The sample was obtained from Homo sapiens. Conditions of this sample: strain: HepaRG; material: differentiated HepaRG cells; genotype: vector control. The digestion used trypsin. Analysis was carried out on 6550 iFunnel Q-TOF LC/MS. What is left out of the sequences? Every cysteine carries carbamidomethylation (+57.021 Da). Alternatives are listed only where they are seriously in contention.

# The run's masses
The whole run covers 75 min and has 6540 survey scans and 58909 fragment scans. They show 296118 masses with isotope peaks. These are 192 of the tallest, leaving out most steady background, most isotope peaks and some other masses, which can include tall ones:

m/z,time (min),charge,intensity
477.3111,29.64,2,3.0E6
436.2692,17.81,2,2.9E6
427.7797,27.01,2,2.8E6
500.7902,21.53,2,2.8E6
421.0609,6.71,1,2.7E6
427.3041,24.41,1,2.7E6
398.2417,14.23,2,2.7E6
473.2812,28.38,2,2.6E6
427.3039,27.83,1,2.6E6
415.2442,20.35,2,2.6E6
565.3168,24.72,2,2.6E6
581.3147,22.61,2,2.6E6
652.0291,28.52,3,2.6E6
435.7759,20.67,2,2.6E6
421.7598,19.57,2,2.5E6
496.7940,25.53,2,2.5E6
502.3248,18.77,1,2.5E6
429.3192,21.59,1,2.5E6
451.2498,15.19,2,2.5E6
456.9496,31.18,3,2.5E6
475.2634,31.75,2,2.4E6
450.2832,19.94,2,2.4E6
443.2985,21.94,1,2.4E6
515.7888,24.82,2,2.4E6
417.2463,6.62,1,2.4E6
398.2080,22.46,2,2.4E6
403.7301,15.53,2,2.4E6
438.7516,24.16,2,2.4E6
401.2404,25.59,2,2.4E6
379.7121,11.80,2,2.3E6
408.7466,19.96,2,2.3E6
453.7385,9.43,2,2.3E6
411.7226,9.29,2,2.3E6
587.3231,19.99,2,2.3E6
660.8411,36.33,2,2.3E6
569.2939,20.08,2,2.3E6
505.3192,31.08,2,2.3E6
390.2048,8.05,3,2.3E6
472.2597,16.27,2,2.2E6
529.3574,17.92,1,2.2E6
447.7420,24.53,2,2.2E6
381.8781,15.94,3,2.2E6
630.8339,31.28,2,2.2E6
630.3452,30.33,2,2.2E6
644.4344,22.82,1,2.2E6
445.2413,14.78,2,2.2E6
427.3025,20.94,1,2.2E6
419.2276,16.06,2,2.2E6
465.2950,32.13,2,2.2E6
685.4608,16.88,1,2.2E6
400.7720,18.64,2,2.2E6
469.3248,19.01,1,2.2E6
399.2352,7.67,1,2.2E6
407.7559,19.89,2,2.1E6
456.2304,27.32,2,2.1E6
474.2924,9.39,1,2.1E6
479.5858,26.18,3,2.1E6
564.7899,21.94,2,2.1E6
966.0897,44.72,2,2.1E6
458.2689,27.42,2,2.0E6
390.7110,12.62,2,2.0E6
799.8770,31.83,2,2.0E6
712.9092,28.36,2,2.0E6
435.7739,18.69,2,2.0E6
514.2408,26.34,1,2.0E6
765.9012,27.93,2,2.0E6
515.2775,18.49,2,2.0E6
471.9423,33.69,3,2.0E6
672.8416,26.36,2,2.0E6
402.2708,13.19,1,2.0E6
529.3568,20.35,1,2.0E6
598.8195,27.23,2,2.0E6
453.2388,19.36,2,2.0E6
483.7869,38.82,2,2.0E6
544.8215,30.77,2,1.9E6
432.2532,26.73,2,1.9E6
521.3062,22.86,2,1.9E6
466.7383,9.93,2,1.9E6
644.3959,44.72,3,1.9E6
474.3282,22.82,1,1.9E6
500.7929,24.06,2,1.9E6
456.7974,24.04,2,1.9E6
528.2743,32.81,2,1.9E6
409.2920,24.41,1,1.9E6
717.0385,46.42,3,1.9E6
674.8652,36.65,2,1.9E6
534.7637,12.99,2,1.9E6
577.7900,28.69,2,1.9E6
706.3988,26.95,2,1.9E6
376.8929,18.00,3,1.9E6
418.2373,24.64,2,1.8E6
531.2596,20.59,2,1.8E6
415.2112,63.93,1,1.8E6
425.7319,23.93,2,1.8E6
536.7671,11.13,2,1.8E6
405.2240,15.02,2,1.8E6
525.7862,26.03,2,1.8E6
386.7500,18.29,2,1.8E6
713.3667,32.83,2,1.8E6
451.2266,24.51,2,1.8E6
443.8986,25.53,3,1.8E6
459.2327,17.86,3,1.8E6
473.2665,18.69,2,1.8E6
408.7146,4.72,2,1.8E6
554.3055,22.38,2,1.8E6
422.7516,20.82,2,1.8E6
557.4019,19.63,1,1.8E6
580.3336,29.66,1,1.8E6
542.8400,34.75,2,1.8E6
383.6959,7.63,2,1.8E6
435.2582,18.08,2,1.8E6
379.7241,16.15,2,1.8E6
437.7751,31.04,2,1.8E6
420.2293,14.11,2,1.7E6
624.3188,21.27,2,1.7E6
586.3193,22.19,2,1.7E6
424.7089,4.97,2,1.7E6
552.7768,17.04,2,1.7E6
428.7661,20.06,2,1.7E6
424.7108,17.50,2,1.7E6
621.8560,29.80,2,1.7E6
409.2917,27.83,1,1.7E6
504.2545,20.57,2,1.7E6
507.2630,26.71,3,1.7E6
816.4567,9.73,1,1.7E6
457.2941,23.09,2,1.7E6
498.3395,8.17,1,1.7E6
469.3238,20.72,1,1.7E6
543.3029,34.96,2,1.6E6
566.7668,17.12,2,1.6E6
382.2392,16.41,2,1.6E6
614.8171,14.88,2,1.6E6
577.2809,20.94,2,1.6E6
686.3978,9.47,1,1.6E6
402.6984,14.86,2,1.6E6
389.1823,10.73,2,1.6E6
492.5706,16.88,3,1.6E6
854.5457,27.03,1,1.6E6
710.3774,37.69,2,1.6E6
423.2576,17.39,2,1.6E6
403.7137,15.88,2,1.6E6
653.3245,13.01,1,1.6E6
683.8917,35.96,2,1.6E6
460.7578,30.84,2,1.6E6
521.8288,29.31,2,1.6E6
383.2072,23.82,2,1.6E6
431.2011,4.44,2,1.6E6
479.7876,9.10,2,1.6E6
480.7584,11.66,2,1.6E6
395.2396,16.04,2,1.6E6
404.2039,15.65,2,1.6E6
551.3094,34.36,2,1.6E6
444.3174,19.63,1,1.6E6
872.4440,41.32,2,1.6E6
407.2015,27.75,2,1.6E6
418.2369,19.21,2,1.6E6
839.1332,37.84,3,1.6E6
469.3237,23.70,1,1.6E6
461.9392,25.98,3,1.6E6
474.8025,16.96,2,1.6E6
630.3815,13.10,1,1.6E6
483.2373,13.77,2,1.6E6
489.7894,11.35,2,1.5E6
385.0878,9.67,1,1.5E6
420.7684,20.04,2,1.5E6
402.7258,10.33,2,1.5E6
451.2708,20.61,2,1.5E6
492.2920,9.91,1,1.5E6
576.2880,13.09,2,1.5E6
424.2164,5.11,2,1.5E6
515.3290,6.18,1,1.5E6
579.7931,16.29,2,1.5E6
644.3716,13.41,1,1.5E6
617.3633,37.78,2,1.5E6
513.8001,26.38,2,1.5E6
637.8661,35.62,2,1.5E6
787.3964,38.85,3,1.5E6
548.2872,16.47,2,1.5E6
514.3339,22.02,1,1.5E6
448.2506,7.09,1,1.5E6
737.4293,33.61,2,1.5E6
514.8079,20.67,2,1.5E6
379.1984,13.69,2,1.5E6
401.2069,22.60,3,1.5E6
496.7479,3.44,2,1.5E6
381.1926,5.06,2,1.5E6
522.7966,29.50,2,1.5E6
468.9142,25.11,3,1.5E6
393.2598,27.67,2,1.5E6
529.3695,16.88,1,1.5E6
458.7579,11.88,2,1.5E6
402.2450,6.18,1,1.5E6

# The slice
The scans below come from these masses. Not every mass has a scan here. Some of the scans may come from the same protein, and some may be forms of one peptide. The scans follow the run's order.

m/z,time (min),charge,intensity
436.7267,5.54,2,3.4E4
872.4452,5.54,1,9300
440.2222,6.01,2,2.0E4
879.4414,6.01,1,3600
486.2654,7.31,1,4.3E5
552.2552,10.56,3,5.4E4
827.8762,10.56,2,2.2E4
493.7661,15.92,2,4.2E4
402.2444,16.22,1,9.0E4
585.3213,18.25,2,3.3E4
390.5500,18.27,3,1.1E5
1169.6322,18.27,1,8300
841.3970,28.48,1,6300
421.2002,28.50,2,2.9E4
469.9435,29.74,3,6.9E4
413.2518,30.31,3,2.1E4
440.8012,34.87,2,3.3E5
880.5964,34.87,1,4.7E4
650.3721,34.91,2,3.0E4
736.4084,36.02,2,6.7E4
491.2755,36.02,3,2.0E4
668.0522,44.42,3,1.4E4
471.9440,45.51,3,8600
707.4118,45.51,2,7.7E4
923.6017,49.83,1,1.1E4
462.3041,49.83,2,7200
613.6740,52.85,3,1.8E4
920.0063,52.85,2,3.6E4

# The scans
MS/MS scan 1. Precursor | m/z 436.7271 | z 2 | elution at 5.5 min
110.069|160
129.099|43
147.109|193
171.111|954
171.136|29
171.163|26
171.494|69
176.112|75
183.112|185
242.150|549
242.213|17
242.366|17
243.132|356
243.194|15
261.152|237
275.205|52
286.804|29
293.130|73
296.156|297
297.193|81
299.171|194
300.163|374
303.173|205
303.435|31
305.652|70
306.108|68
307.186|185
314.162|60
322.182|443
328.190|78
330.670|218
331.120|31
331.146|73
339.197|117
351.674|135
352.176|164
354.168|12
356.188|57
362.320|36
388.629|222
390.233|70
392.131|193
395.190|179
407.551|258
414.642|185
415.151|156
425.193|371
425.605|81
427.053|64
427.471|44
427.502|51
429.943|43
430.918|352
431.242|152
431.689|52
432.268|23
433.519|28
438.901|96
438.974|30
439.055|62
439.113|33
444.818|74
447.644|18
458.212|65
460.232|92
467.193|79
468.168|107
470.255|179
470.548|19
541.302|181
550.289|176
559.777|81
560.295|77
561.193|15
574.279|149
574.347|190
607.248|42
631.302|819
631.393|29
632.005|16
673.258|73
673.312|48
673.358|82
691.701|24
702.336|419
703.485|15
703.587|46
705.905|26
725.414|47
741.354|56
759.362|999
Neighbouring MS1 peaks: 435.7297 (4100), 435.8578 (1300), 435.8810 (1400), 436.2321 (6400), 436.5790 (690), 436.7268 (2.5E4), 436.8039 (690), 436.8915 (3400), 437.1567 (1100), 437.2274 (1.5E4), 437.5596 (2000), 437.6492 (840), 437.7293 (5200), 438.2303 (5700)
Call: LGAGGGSPEK
Confidence: 99%
Labelled peaks: 171.111 -> b2, 242.150 -> b3, 299.171 -> b4, 351.674 -> y8(2+), 356.188 -> b5, 460.232 -> y4, 574.279 -> y6, 631.302 -> y7, 702.336 -> y8, 741.354 -> y9-H2O, 759.362 -> y9

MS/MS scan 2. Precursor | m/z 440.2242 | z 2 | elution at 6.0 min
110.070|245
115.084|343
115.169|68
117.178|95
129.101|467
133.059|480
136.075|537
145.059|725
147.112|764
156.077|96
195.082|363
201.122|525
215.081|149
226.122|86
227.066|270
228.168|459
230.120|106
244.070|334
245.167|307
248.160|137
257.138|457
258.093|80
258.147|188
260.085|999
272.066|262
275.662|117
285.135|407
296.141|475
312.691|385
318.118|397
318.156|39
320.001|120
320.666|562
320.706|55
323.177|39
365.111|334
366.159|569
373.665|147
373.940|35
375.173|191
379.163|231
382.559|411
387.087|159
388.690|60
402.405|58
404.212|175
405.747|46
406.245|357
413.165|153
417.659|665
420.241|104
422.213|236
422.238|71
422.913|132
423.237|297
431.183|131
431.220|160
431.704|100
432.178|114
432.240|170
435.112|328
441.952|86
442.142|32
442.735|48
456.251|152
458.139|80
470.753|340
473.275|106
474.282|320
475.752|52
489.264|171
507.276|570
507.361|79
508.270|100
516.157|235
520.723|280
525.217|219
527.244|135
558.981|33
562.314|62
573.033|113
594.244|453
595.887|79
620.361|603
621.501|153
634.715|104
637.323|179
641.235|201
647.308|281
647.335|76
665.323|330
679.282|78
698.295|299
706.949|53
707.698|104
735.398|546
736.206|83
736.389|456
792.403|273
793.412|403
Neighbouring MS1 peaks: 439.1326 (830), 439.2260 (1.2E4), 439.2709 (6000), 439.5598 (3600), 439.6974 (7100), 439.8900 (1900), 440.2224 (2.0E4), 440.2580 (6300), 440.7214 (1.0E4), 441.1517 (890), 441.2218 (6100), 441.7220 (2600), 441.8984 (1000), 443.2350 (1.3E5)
Call: SGDLSTATK
Confidence: 99%
Labelled peaks: 129.101 -> y1-H2O, 145.059 -> b2, 147.112 -> y1, 248.160 -> y2, 260.085 -> b3, 420.241 -> y4, 431.220 -> parent-H2O(2+), 431.704 -> parent-NH3(2+), 489.264 -> y5-H2O, 507.276 -> y5, 620.361 -> y6, 735.398 -> y7, 792.403 -> y8

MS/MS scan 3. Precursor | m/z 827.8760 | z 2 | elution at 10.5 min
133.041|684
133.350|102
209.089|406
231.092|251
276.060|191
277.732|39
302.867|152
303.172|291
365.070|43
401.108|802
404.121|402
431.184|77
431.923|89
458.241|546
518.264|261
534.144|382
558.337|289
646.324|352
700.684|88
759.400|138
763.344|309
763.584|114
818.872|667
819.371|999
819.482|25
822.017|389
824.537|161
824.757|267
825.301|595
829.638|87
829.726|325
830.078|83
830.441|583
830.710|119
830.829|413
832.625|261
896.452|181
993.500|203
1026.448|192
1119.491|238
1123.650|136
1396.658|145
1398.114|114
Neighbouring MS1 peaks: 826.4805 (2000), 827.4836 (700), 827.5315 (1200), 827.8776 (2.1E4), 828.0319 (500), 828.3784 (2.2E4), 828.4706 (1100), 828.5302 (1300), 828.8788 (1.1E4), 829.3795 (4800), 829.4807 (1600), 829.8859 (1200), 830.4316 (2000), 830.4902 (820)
Call: EECDKYALQSQQR
Confidence: 99%
Labelled peaks: 133.041 -> C(cam) immonium, 231.092 -> a2, 276.060 -> int(CD), 303.172 -> y2, 401.108 -> b3-H2O, 518.264 -> y4, 534.144 -> b4, 646.324 -> y5, 759.400 -> y6, 763.344 -> y12(2+), 818.872 -> parent-H2O(2+), 819.371 -> parent-NH3(2+), 825.301 -> b6, 830.441 -> y7, 993.500 -> y8, 1396.658 -> y11

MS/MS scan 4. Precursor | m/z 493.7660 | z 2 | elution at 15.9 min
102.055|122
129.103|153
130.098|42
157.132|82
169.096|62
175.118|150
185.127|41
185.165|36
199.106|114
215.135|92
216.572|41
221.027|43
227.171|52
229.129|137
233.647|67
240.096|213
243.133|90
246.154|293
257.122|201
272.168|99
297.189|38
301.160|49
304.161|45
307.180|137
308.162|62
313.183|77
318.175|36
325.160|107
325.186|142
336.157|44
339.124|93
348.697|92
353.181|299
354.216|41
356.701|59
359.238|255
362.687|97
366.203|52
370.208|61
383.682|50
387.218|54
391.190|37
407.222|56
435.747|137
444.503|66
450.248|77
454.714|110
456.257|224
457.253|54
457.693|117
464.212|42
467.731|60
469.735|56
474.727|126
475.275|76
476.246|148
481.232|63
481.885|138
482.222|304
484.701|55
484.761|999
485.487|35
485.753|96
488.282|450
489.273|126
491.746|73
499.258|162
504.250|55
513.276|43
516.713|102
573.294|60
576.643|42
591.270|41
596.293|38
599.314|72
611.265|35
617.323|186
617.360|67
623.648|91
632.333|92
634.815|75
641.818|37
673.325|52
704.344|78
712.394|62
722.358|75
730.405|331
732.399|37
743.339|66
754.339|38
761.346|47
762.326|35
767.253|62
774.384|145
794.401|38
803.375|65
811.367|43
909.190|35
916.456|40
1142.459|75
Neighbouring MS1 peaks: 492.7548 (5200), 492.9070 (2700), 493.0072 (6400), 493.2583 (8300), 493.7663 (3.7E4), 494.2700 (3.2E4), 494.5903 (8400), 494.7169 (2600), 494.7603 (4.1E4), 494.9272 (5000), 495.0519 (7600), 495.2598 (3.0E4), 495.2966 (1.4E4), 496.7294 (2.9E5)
Call: QQLEELAR
Confidence: 99%
Labelled peaks: 102.055 -> E immonium, 157.132 -> int(LA-CO), 175.118 -> y1, 185.127 -> int(LA), 229.129 -> a2, 240.096 -> b2-NH3, 243.133 -> int(LE), 246.154 -> y2, 257.122 -> b2, 353.181 -> b3-NH3, 356.701 -> y6-H2O(2+), 359.238 -> y3, 370.208 -> b3, 481.232 -> b4-H2O, 482.222 -> b4-NH3, 484.761 -> parent-H2O(2+), 488.282 -> y4, 599.314 -> y5-H2O, 611.265 -> b5-NH3, 617.323 -> y5, 712.394 -> y6-H2O, 730.405 -> y6, 794.401 -> b7-H2O

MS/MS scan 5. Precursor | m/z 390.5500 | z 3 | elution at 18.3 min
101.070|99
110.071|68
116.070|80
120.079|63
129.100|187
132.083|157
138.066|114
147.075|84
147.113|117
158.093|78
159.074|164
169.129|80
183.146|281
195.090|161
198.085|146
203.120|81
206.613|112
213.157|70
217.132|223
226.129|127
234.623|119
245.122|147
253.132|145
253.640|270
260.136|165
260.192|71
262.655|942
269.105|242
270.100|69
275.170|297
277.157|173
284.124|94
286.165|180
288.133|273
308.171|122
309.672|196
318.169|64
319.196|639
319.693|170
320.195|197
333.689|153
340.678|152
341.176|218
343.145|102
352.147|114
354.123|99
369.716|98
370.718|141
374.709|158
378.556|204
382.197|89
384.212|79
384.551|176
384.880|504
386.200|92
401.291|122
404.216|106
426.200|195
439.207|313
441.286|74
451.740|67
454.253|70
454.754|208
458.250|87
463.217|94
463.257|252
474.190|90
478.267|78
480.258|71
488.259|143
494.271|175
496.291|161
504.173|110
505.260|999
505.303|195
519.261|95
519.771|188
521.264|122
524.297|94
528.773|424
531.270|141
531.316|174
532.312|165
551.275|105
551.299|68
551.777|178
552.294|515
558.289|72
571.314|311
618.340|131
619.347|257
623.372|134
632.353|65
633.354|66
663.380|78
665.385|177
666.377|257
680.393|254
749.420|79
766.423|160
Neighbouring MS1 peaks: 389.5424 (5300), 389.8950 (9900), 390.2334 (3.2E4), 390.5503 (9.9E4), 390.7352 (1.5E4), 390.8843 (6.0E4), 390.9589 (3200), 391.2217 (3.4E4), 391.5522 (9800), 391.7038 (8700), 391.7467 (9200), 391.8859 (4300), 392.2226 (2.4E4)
Call: LMHGILTEQK
Confidence: 99%
Labelled peaks: 101.070 -> Q immonium, 110.071 -> H immonium, 147.113 -> y1, 217.132 -> a2, 253.132 -> y4(2+), 275.170 -> y2, 308.171 -> int(HGI), 309.672 -> y5(2+), 374.709 -> b7-H2O(2+), 382.197 -> b3, 384.551 -> parent-H2O(3+), 384.880 -> parent-NH3(3+), 386.200 -> y3-H2O, 404.216 -> y3, 439.207 -> b4, 454.253 -> y8-H2O(2+), 454.754 -> y8-NH3(2+), 463.257 -> y8(2+), 505.260 -> y4, 519.771 -> y9-H2O(2+), 524.297 -> a5, 528.773 -> y9(2+), 552.294 -> b5, 618.340 -> y5, 665.385 -> b6, 766.423 -> b7

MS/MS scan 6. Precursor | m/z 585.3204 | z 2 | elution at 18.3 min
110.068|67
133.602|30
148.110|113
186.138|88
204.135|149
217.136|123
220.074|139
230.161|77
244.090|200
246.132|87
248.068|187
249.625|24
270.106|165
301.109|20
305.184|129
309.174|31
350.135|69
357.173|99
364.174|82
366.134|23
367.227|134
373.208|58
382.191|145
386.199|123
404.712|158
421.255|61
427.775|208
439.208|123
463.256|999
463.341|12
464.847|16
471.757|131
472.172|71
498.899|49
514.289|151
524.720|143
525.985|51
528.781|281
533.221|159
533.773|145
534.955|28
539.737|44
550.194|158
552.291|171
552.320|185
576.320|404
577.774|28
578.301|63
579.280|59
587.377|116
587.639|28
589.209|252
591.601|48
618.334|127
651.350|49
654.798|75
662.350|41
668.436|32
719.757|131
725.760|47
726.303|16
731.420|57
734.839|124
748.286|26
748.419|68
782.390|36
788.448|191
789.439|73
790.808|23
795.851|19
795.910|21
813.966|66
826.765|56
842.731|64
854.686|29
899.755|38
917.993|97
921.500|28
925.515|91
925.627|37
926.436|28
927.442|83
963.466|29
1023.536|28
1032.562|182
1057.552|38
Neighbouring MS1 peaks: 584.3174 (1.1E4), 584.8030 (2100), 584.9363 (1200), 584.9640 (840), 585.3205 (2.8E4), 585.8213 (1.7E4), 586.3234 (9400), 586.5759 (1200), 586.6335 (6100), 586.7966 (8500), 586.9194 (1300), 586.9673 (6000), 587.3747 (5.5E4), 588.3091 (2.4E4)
Same neutral mass as scan 5, in a different charge state and at about the same time. The peaks in common include scan 5's b3, b4, b5, y5, y8(2+) and y9(2+).
Call: LMHGILTEQK
Confidence: 99%
Labelled peaks: 110.068 -> H immonium, 217.136 -> a2, 364.174 -> b3-H2O, 382.191 -> b3, 386.199 -> y3-H2O, 421.255 -> int(HGIL), 439.208 -> b4, 463.256 -> y8(2+), 528.781 -> y9(2+), 552.291 -> b5, 576.320 -> parent-H2O(2+), 618.334 -> y5, 731.420 -> y6, 748.419 -> b7-H2O, 788.448 -> y7, 925.515 -> y8, 1023.536 -> b9

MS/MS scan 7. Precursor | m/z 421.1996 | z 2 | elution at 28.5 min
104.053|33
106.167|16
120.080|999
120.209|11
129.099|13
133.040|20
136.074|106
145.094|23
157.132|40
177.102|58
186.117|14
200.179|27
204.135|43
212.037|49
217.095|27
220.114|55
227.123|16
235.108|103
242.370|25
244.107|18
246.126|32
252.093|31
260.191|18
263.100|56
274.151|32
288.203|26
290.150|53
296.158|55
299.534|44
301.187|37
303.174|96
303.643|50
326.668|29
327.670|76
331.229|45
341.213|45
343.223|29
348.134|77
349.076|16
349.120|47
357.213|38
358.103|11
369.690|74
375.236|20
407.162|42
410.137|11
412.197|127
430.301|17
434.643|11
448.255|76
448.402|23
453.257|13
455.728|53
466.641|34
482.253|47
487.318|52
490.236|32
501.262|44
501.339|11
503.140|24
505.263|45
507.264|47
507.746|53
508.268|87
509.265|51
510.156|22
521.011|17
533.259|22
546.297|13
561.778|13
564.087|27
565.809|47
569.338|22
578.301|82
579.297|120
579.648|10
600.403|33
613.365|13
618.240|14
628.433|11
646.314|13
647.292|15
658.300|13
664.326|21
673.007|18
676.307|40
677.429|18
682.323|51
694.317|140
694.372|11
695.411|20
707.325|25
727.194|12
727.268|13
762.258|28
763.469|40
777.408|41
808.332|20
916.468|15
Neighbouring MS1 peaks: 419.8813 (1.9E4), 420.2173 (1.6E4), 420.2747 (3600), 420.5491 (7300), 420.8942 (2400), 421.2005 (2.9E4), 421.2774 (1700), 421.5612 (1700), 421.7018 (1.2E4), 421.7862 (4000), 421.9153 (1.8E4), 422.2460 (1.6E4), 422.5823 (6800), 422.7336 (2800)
Call: FDM(ox)GSLR
Confidence: 90%
Labelled peaks: 104.053 -> M immonium, 120.080 -> F immonium, 235.108 -> a2, 263.100 -> b2, 288.203 -> y2, 290.150 -> y5(2+), 375.236 -> y3, 410.137 -> b3, 412.197 -> parent-H2O(2+), 579.297 -> y5, 676.307 -> y6-H2O, 694.317 -> y6

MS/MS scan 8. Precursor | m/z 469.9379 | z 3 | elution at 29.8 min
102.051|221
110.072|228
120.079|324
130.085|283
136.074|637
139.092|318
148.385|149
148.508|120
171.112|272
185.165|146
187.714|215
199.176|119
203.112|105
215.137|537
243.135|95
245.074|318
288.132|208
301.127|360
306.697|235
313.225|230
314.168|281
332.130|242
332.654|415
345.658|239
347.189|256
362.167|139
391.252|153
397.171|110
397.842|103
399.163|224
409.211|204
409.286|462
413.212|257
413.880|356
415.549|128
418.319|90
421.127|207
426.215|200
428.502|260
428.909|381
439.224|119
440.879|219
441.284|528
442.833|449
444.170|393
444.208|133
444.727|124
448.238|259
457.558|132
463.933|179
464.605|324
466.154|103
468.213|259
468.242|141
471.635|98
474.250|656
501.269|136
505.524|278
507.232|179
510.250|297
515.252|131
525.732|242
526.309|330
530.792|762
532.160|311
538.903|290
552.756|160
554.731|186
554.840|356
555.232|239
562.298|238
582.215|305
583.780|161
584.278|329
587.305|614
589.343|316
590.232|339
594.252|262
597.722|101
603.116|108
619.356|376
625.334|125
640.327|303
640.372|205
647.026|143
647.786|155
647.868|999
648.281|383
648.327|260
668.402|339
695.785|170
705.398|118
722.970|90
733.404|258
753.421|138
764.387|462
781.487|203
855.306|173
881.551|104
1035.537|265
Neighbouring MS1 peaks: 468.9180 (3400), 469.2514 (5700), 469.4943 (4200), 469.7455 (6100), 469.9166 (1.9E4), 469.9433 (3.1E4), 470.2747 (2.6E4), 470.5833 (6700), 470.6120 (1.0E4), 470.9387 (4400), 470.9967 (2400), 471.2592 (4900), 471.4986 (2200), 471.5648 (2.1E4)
Call: unidentified

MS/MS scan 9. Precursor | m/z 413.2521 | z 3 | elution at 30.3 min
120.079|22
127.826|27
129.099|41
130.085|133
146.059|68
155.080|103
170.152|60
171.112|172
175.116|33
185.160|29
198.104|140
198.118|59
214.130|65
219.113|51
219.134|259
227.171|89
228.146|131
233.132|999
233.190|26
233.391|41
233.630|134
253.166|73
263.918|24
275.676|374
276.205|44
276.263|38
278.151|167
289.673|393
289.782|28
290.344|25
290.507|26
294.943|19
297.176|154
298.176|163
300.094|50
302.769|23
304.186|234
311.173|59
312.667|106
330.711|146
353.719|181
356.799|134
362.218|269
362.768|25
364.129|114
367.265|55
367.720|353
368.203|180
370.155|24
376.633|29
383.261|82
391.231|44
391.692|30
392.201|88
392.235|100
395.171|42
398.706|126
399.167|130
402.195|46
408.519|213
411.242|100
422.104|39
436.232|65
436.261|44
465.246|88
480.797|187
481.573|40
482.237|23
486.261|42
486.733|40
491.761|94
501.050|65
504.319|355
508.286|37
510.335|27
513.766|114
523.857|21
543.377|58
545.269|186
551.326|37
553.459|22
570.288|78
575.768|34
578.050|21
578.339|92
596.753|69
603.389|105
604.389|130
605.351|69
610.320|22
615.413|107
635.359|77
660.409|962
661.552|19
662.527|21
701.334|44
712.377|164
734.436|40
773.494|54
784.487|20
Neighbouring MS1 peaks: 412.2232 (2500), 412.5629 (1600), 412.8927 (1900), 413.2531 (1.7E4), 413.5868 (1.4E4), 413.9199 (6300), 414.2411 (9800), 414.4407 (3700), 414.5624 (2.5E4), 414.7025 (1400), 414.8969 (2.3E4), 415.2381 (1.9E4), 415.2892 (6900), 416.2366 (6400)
Call: GRPGPIGVLLMK
Confidence: 99%
Labelled peaks: 130.085 -> y1-NH3, 214.130 -> b2, 233.132 -> b5(2+), 278.151 -> y2, 289.673 -> b6(2+), 330.711 -> y6(2+), 367.720 -> b8(2+), 368.203 -> b4, 391.231 -> y3, 480.797 -> b10(2+), 504.319 -> y4, 578.339 -> b6, 603.389 -> y5, 635.359 -> b7, 660.409 -> y6, 734.436 -> b8, 773.494 -> y7

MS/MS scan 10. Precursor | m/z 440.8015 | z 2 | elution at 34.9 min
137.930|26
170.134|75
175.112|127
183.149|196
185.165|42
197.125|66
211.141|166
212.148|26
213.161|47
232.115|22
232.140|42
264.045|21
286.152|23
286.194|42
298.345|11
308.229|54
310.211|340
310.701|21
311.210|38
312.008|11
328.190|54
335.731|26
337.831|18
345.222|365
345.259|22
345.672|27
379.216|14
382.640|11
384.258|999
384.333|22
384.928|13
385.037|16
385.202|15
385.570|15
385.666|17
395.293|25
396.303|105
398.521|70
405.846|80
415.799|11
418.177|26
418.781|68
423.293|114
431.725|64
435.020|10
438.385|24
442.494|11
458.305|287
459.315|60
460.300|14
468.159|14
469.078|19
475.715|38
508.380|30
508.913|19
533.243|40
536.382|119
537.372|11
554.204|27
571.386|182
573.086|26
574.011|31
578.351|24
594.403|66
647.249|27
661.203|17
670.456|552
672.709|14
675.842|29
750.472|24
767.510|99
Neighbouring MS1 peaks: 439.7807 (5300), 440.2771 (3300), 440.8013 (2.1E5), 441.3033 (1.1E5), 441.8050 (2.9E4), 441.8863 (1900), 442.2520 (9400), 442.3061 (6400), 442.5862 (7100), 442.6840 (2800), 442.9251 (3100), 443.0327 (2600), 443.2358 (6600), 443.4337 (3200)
Call: LPVLLLGR
Confidence: 99%
Labelled peaks: 183.149 -> a2, 197.125 -> int(PV), 211.141 -> b2, 232.140 -> y2, 286.194 -> y5(2+), 310.211 -> b3, 328.190 -> y3-NH3, 335.731 -> y6(2+), 345.222 -> y3, 384.258 -> y7(2+), 423.293 -> b4, 458.305 -> y4, 508.380 -> a5, 536.382 -> b5, 571.386 -> y5, 670.456 -> y6, 750.472 -> y7-NH3, 767.510 -> y7

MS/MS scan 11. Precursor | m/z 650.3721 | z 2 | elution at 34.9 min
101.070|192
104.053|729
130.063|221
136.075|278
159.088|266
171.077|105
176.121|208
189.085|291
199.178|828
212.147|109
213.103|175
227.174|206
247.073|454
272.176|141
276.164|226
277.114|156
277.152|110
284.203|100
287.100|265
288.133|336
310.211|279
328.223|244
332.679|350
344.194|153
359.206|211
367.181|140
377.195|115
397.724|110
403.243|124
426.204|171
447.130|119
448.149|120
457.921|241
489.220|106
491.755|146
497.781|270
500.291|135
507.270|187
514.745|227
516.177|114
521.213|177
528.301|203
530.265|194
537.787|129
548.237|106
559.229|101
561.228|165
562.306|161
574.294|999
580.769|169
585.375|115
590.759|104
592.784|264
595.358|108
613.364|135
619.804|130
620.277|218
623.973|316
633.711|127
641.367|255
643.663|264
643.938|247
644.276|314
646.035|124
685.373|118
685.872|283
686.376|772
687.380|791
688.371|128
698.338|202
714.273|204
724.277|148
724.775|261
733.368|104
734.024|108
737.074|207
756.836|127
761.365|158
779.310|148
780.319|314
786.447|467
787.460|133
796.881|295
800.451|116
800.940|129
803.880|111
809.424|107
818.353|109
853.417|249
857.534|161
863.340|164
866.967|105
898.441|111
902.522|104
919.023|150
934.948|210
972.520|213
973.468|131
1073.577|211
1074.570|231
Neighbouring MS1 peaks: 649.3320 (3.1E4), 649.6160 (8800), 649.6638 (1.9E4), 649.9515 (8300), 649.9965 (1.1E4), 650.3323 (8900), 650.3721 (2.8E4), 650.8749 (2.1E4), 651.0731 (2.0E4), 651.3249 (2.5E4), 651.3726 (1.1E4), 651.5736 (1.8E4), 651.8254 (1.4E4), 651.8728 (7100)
Call: LLTWVIGTGSPR
Confidence: 99%
Labelled peaks: 199.178 -> a2, 227.174 -> b2, 272.176 -> y2, 310.211 -> b3-H2O, 328.223 -> b3, 344.194 -> y7(2+), 359.206 -> y3, 574.294 -> y6, 585.375 -> a5, 595.358 -> b5-H2O, 613.364 -> b5, 641.367 -> parent-H2O(2+), 687.380 -> y7, 786.447 -> y8, 972.520 -> y9, 1073.577 -> y10

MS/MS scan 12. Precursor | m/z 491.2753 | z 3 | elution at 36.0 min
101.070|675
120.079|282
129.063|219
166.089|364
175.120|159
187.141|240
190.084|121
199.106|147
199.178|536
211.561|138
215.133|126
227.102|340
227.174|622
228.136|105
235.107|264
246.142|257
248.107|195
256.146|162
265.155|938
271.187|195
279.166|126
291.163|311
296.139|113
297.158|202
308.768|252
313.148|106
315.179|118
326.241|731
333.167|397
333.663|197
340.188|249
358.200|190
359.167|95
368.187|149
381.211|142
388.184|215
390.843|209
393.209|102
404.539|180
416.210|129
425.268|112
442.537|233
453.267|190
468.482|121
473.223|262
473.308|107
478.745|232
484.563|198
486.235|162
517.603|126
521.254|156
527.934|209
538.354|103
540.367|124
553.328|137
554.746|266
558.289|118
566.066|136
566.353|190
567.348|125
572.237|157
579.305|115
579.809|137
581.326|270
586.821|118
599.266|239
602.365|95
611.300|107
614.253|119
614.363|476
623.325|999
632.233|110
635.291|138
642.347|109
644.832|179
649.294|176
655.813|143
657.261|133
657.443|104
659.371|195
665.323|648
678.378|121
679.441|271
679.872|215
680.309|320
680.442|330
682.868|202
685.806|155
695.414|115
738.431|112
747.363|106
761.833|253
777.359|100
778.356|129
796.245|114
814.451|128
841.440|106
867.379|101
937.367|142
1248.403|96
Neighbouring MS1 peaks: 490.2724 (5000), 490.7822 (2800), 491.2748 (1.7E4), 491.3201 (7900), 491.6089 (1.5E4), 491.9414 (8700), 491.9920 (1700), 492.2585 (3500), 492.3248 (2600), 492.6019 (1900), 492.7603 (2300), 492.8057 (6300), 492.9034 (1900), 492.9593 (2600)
Call: LLPELLQPYTER
Confidence: 99%
Labelled peaks: 101.070 -> Q immonium, 175.120 -> y1, 199.178 -> a2, 227.174 -> b2, 333.167 -> y5(2+), 340.188 -> int(LPE), 388.184 -> y3-NH3, 453.267 -> b4, 538.354 -> a5, 566.353 -> b5, 581.326 -> int(PELLQ), 623.325 -> y10(2+), 665.323 -> y5, 678.378 -> int(PELLQP), 679.441 -> b6, 679.872 -> y11(2+)

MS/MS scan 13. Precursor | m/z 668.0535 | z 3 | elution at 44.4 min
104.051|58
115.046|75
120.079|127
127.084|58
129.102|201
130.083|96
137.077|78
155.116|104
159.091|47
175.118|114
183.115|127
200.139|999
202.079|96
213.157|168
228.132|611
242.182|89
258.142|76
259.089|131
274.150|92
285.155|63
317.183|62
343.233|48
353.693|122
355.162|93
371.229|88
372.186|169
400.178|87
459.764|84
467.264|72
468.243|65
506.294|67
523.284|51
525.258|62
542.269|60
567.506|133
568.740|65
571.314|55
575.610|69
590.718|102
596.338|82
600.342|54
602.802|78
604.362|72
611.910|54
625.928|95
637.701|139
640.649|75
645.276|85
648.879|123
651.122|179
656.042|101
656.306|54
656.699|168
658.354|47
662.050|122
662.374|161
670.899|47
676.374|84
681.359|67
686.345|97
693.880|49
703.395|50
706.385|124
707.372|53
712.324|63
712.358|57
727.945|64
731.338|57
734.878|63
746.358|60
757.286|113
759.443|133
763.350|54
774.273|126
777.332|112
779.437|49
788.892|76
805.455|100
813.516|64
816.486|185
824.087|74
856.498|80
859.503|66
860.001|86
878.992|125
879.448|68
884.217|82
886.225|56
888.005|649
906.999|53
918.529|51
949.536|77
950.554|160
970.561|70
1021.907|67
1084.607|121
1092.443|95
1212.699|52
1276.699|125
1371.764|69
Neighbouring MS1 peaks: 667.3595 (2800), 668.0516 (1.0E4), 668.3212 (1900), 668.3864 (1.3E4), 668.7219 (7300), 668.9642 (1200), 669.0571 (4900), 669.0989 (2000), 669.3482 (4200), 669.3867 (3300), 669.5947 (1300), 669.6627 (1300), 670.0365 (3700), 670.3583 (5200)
Call: NLGSLLKPGGFLVIM(ox)DALK
Confidence: 90%
Labelled peaks: 104.051 -> M immonium, 120.079 -> F immonium, 129.102 -> y1-H2O, 200.139 -> a2, 213.157 -> int(LV), 228.132 -> b2, 258.142 -> int(LGS), 285.155 -> b3, 353.693 -> y6(2+), 355.162 -> b4-NH3, 371.229 -> int(LGSL), 372.186 -> b4, 459.764 -> y8(2+), 467.264 -> b5-H2O, 468.243 -> b5-NH3, 648.879 -> b13(2+), 662.050 -> parent-H2O(3+), 662.374 -> parent-NH3(3+), 706.385 -> y6, 759.443 -> y14(2+), 805.455 -> y7, 859.503 -> y16(2+), 860.001 -> y16(2+) 13C, 878.992 -> y17-H2O(2+), 888.005 -> y17(2+), 918.529 -> y8, 1084.607 -> b11, 1212.699 -> y12-CH4SO, 1276.699 -> y12

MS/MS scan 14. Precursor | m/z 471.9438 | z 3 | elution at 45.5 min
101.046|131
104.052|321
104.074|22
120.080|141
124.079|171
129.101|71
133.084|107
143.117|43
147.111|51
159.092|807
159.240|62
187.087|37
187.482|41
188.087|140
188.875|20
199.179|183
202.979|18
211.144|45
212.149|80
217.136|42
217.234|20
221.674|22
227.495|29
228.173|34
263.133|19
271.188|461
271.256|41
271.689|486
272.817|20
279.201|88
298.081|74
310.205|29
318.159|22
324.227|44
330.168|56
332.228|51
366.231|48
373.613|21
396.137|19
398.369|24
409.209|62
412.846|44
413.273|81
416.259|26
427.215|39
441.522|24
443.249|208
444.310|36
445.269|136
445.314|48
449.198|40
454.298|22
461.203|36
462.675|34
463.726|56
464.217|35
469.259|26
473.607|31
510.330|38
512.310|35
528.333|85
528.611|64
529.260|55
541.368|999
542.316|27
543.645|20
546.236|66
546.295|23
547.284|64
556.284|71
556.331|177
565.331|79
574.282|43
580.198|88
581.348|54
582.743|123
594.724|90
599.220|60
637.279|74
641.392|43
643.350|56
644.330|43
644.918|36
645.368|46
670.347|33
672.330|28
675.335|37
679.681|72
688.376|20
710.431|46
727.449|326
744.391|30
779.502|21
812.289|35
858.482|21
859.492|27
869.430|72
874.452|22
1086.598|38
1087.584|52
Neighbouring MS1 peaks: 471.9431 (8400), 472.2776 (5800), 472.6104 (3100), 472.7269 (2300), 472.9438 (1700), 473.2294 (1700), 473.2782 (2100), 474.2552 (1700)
Call: ILTDIMWPIIAK
Confidence: 99%
Labelled peaks: 104.052 -> M immonium, 129.101 -> y1-H2O, 147.111 -> y1, 159.092 -> W immonium, 199.179 -> a2, 211.144 -> int(PI), 271.188 -> y5(2+), 310.205 -> b3-H2O, 324.227 -> int(PII), 443.249 -> b4, 444.310 -> y4, 461.203 -> int(TDIM), 528.333 -> a5, 541.368 -> y5, 546.236 -> int(DIMW), 556.331 -> b5, 710.431 -> y6-NH3, 727.449 -> y6, 858.482 -> y7, 1086.598 -> y9

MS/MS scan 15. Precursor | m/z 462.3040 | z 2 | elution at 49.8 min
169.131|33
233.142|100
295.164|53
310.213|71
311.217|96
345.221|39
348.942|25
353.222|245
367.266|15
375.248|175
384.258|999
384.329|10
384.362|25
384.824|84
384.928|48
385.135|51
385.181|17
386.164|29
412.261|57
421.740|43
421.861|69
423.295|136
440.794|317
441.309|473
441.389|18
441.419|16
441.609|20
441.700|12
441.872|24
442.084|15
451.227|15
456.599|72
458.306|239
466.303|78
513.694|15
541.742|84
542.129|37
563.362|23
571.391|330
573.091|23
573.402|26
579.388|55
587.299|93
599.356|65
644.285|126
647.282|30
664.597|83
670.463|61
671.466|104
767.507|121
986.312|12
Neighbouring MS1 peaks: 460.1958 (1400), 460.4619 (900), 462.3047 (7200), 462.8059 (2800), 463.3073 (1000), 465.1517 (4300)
Compared with scan 10, this peptide measures about 43.00 Da heavier. Recurring here: that scan's y3, y4, y5, y6, y7 and y7(2+). Moved by the same mass: that scan's b3 to 353.222, b4 to 466.303, b5 to 579.388.
Call: (carb)-LPVLLLGR
Confidence: 90%
Labelled peaks: 310.213 -> int(PVL), 345.221 -> y3, 353.222 -> b3, 384.258 -> y7(2+), 423.295 -> int(PVLL), 458.306 -> y4, 466.303 -> b4, 571.391 -> y5, 579.388 -> b5, 670.463 -> y6, 767.507 -> y7

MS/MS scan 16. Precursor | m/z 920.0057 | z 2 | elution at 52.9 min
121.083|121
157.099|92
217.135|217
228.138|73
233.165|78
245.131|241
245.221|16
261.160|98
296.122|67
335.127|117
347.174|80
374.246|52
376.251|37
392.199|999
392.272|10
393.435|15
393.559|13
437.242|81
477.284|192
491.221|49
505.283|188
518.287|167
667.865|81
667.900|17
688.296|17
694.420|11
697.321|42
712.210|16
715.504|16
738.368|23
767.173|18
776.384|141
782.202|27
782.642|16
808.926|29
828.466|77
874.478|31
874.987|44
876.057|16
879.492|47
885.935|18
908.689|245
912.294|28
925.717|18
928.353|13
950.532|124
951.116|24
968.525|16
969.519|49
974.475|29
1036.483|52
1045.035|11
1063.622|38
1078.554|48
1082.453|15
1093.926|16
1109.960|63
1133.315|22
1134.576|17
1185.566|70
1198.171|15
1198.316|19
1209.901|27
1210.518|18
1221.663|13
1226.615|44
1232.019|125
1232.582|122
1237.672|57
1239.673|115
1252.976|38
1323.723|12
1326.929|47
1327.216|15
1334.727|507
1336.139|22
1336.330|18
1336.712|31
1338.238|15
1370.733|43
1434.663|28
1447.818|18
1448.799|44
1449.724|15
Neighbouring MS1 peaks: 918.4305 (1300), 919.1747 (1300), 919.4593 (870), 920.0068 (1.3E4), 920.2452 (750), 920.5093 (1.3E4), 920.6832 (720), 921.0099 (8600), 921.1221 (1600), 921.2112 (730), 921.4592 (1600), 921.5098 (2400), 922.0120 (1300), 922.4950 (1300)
Call: MIFIPSSIAFLTTLER
Confidence: 99%
Labelled peaks: 217.135 -> a2, 233.165 -> int(IF-CO), 245.131 -> b2, 261.160 -> int(IF), 392.199 -> b3, 505.283 -> b4, 518.287 -> y4, 667.865 -> y12(2+), 879.492 -> y7, 950.532 -> y8, 1063.622 -> y9, 1237.672 -> y11, 1334.727 -> y12, 1447.818 -> y13

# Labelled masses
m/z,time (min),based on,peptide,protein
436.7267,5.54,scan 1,LGAGGGSPEK,STUB1
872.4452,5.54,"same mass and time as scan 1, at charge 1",LGAGGGSPEK,STUB1
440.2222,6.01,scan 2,SGDLSTATK,ABLIM3
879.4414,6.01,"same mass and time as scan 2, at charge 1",SGDLSTATK,ABLIM3
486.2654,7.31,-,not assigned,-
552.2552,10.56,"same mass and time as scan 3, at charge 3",EECDKYALQSQQR,ACAA2
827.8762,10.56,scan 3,EECDKYALQSQQR,ACAA2
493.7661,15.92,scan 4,QQLEELAR,GSS
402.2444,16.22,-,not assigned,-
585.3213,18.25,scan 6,LMHGILTEQK,HSD17B11
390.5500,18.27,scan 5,LMHGILTEQK,HSD17B11
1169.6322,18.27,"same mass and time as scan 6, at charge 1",LMHGILTEQK,HSD17B11
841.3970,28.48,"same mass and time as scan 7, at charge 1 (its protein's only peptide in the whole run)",FDM(ox)GSLR,TRAF6 (rests on one peptide)
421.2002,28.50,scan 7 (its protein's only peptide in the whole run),FDM(ox)GSLR,TRAF6 (rests on one peptide)
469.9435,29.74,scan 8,not assigned,-
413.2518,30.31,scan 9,GRPGPIGVLLMK,TJP2
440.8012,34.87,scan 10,LPVLLLGR,HTRA1
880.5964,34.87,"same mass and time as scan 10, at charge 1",LPVLLLGR,HTRA1
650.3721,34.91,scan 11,LLTWVIGTGSPR,GCN1
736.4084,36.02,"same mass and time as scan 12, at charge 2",LLPELLQPYTER,COASY
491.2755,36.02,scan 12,LLPELLQPYTER,COASY
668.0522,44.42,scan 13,NLGSLLKPGGFLVIM(ox)DALK,NNMT
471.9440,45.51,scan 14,ILTDIMWPIIAK,COASY
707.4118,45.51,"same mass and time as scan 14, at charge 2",ILTDIMWPIIAK,COASY
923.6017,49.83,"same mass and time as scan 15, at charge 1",(carb)-LPVLLLGR,HTRA1
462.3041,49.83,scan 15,(carb)-LPVLLLGR,HTRA1
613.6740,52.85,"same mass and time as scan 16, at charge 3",MIFIPSSIAFLTTLER,HSD17B11
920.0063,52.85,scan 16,MIFIPSSIAFLTTLER,HSD17B11

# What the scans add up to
- Scans 5, 6 and 16: 2 peptides of Estradiol 17-beta-dehydrogenase 11 (HSD17B11, Q8NBQ5). These scans cover residues 246-271 of its 300 residues.
- Scans 12 and 14: 2 peptides of Bifunctional coenzyme A synthase (COASY, Q13057). These scans cover residues 236-247 and 439-450 of its 564 residues.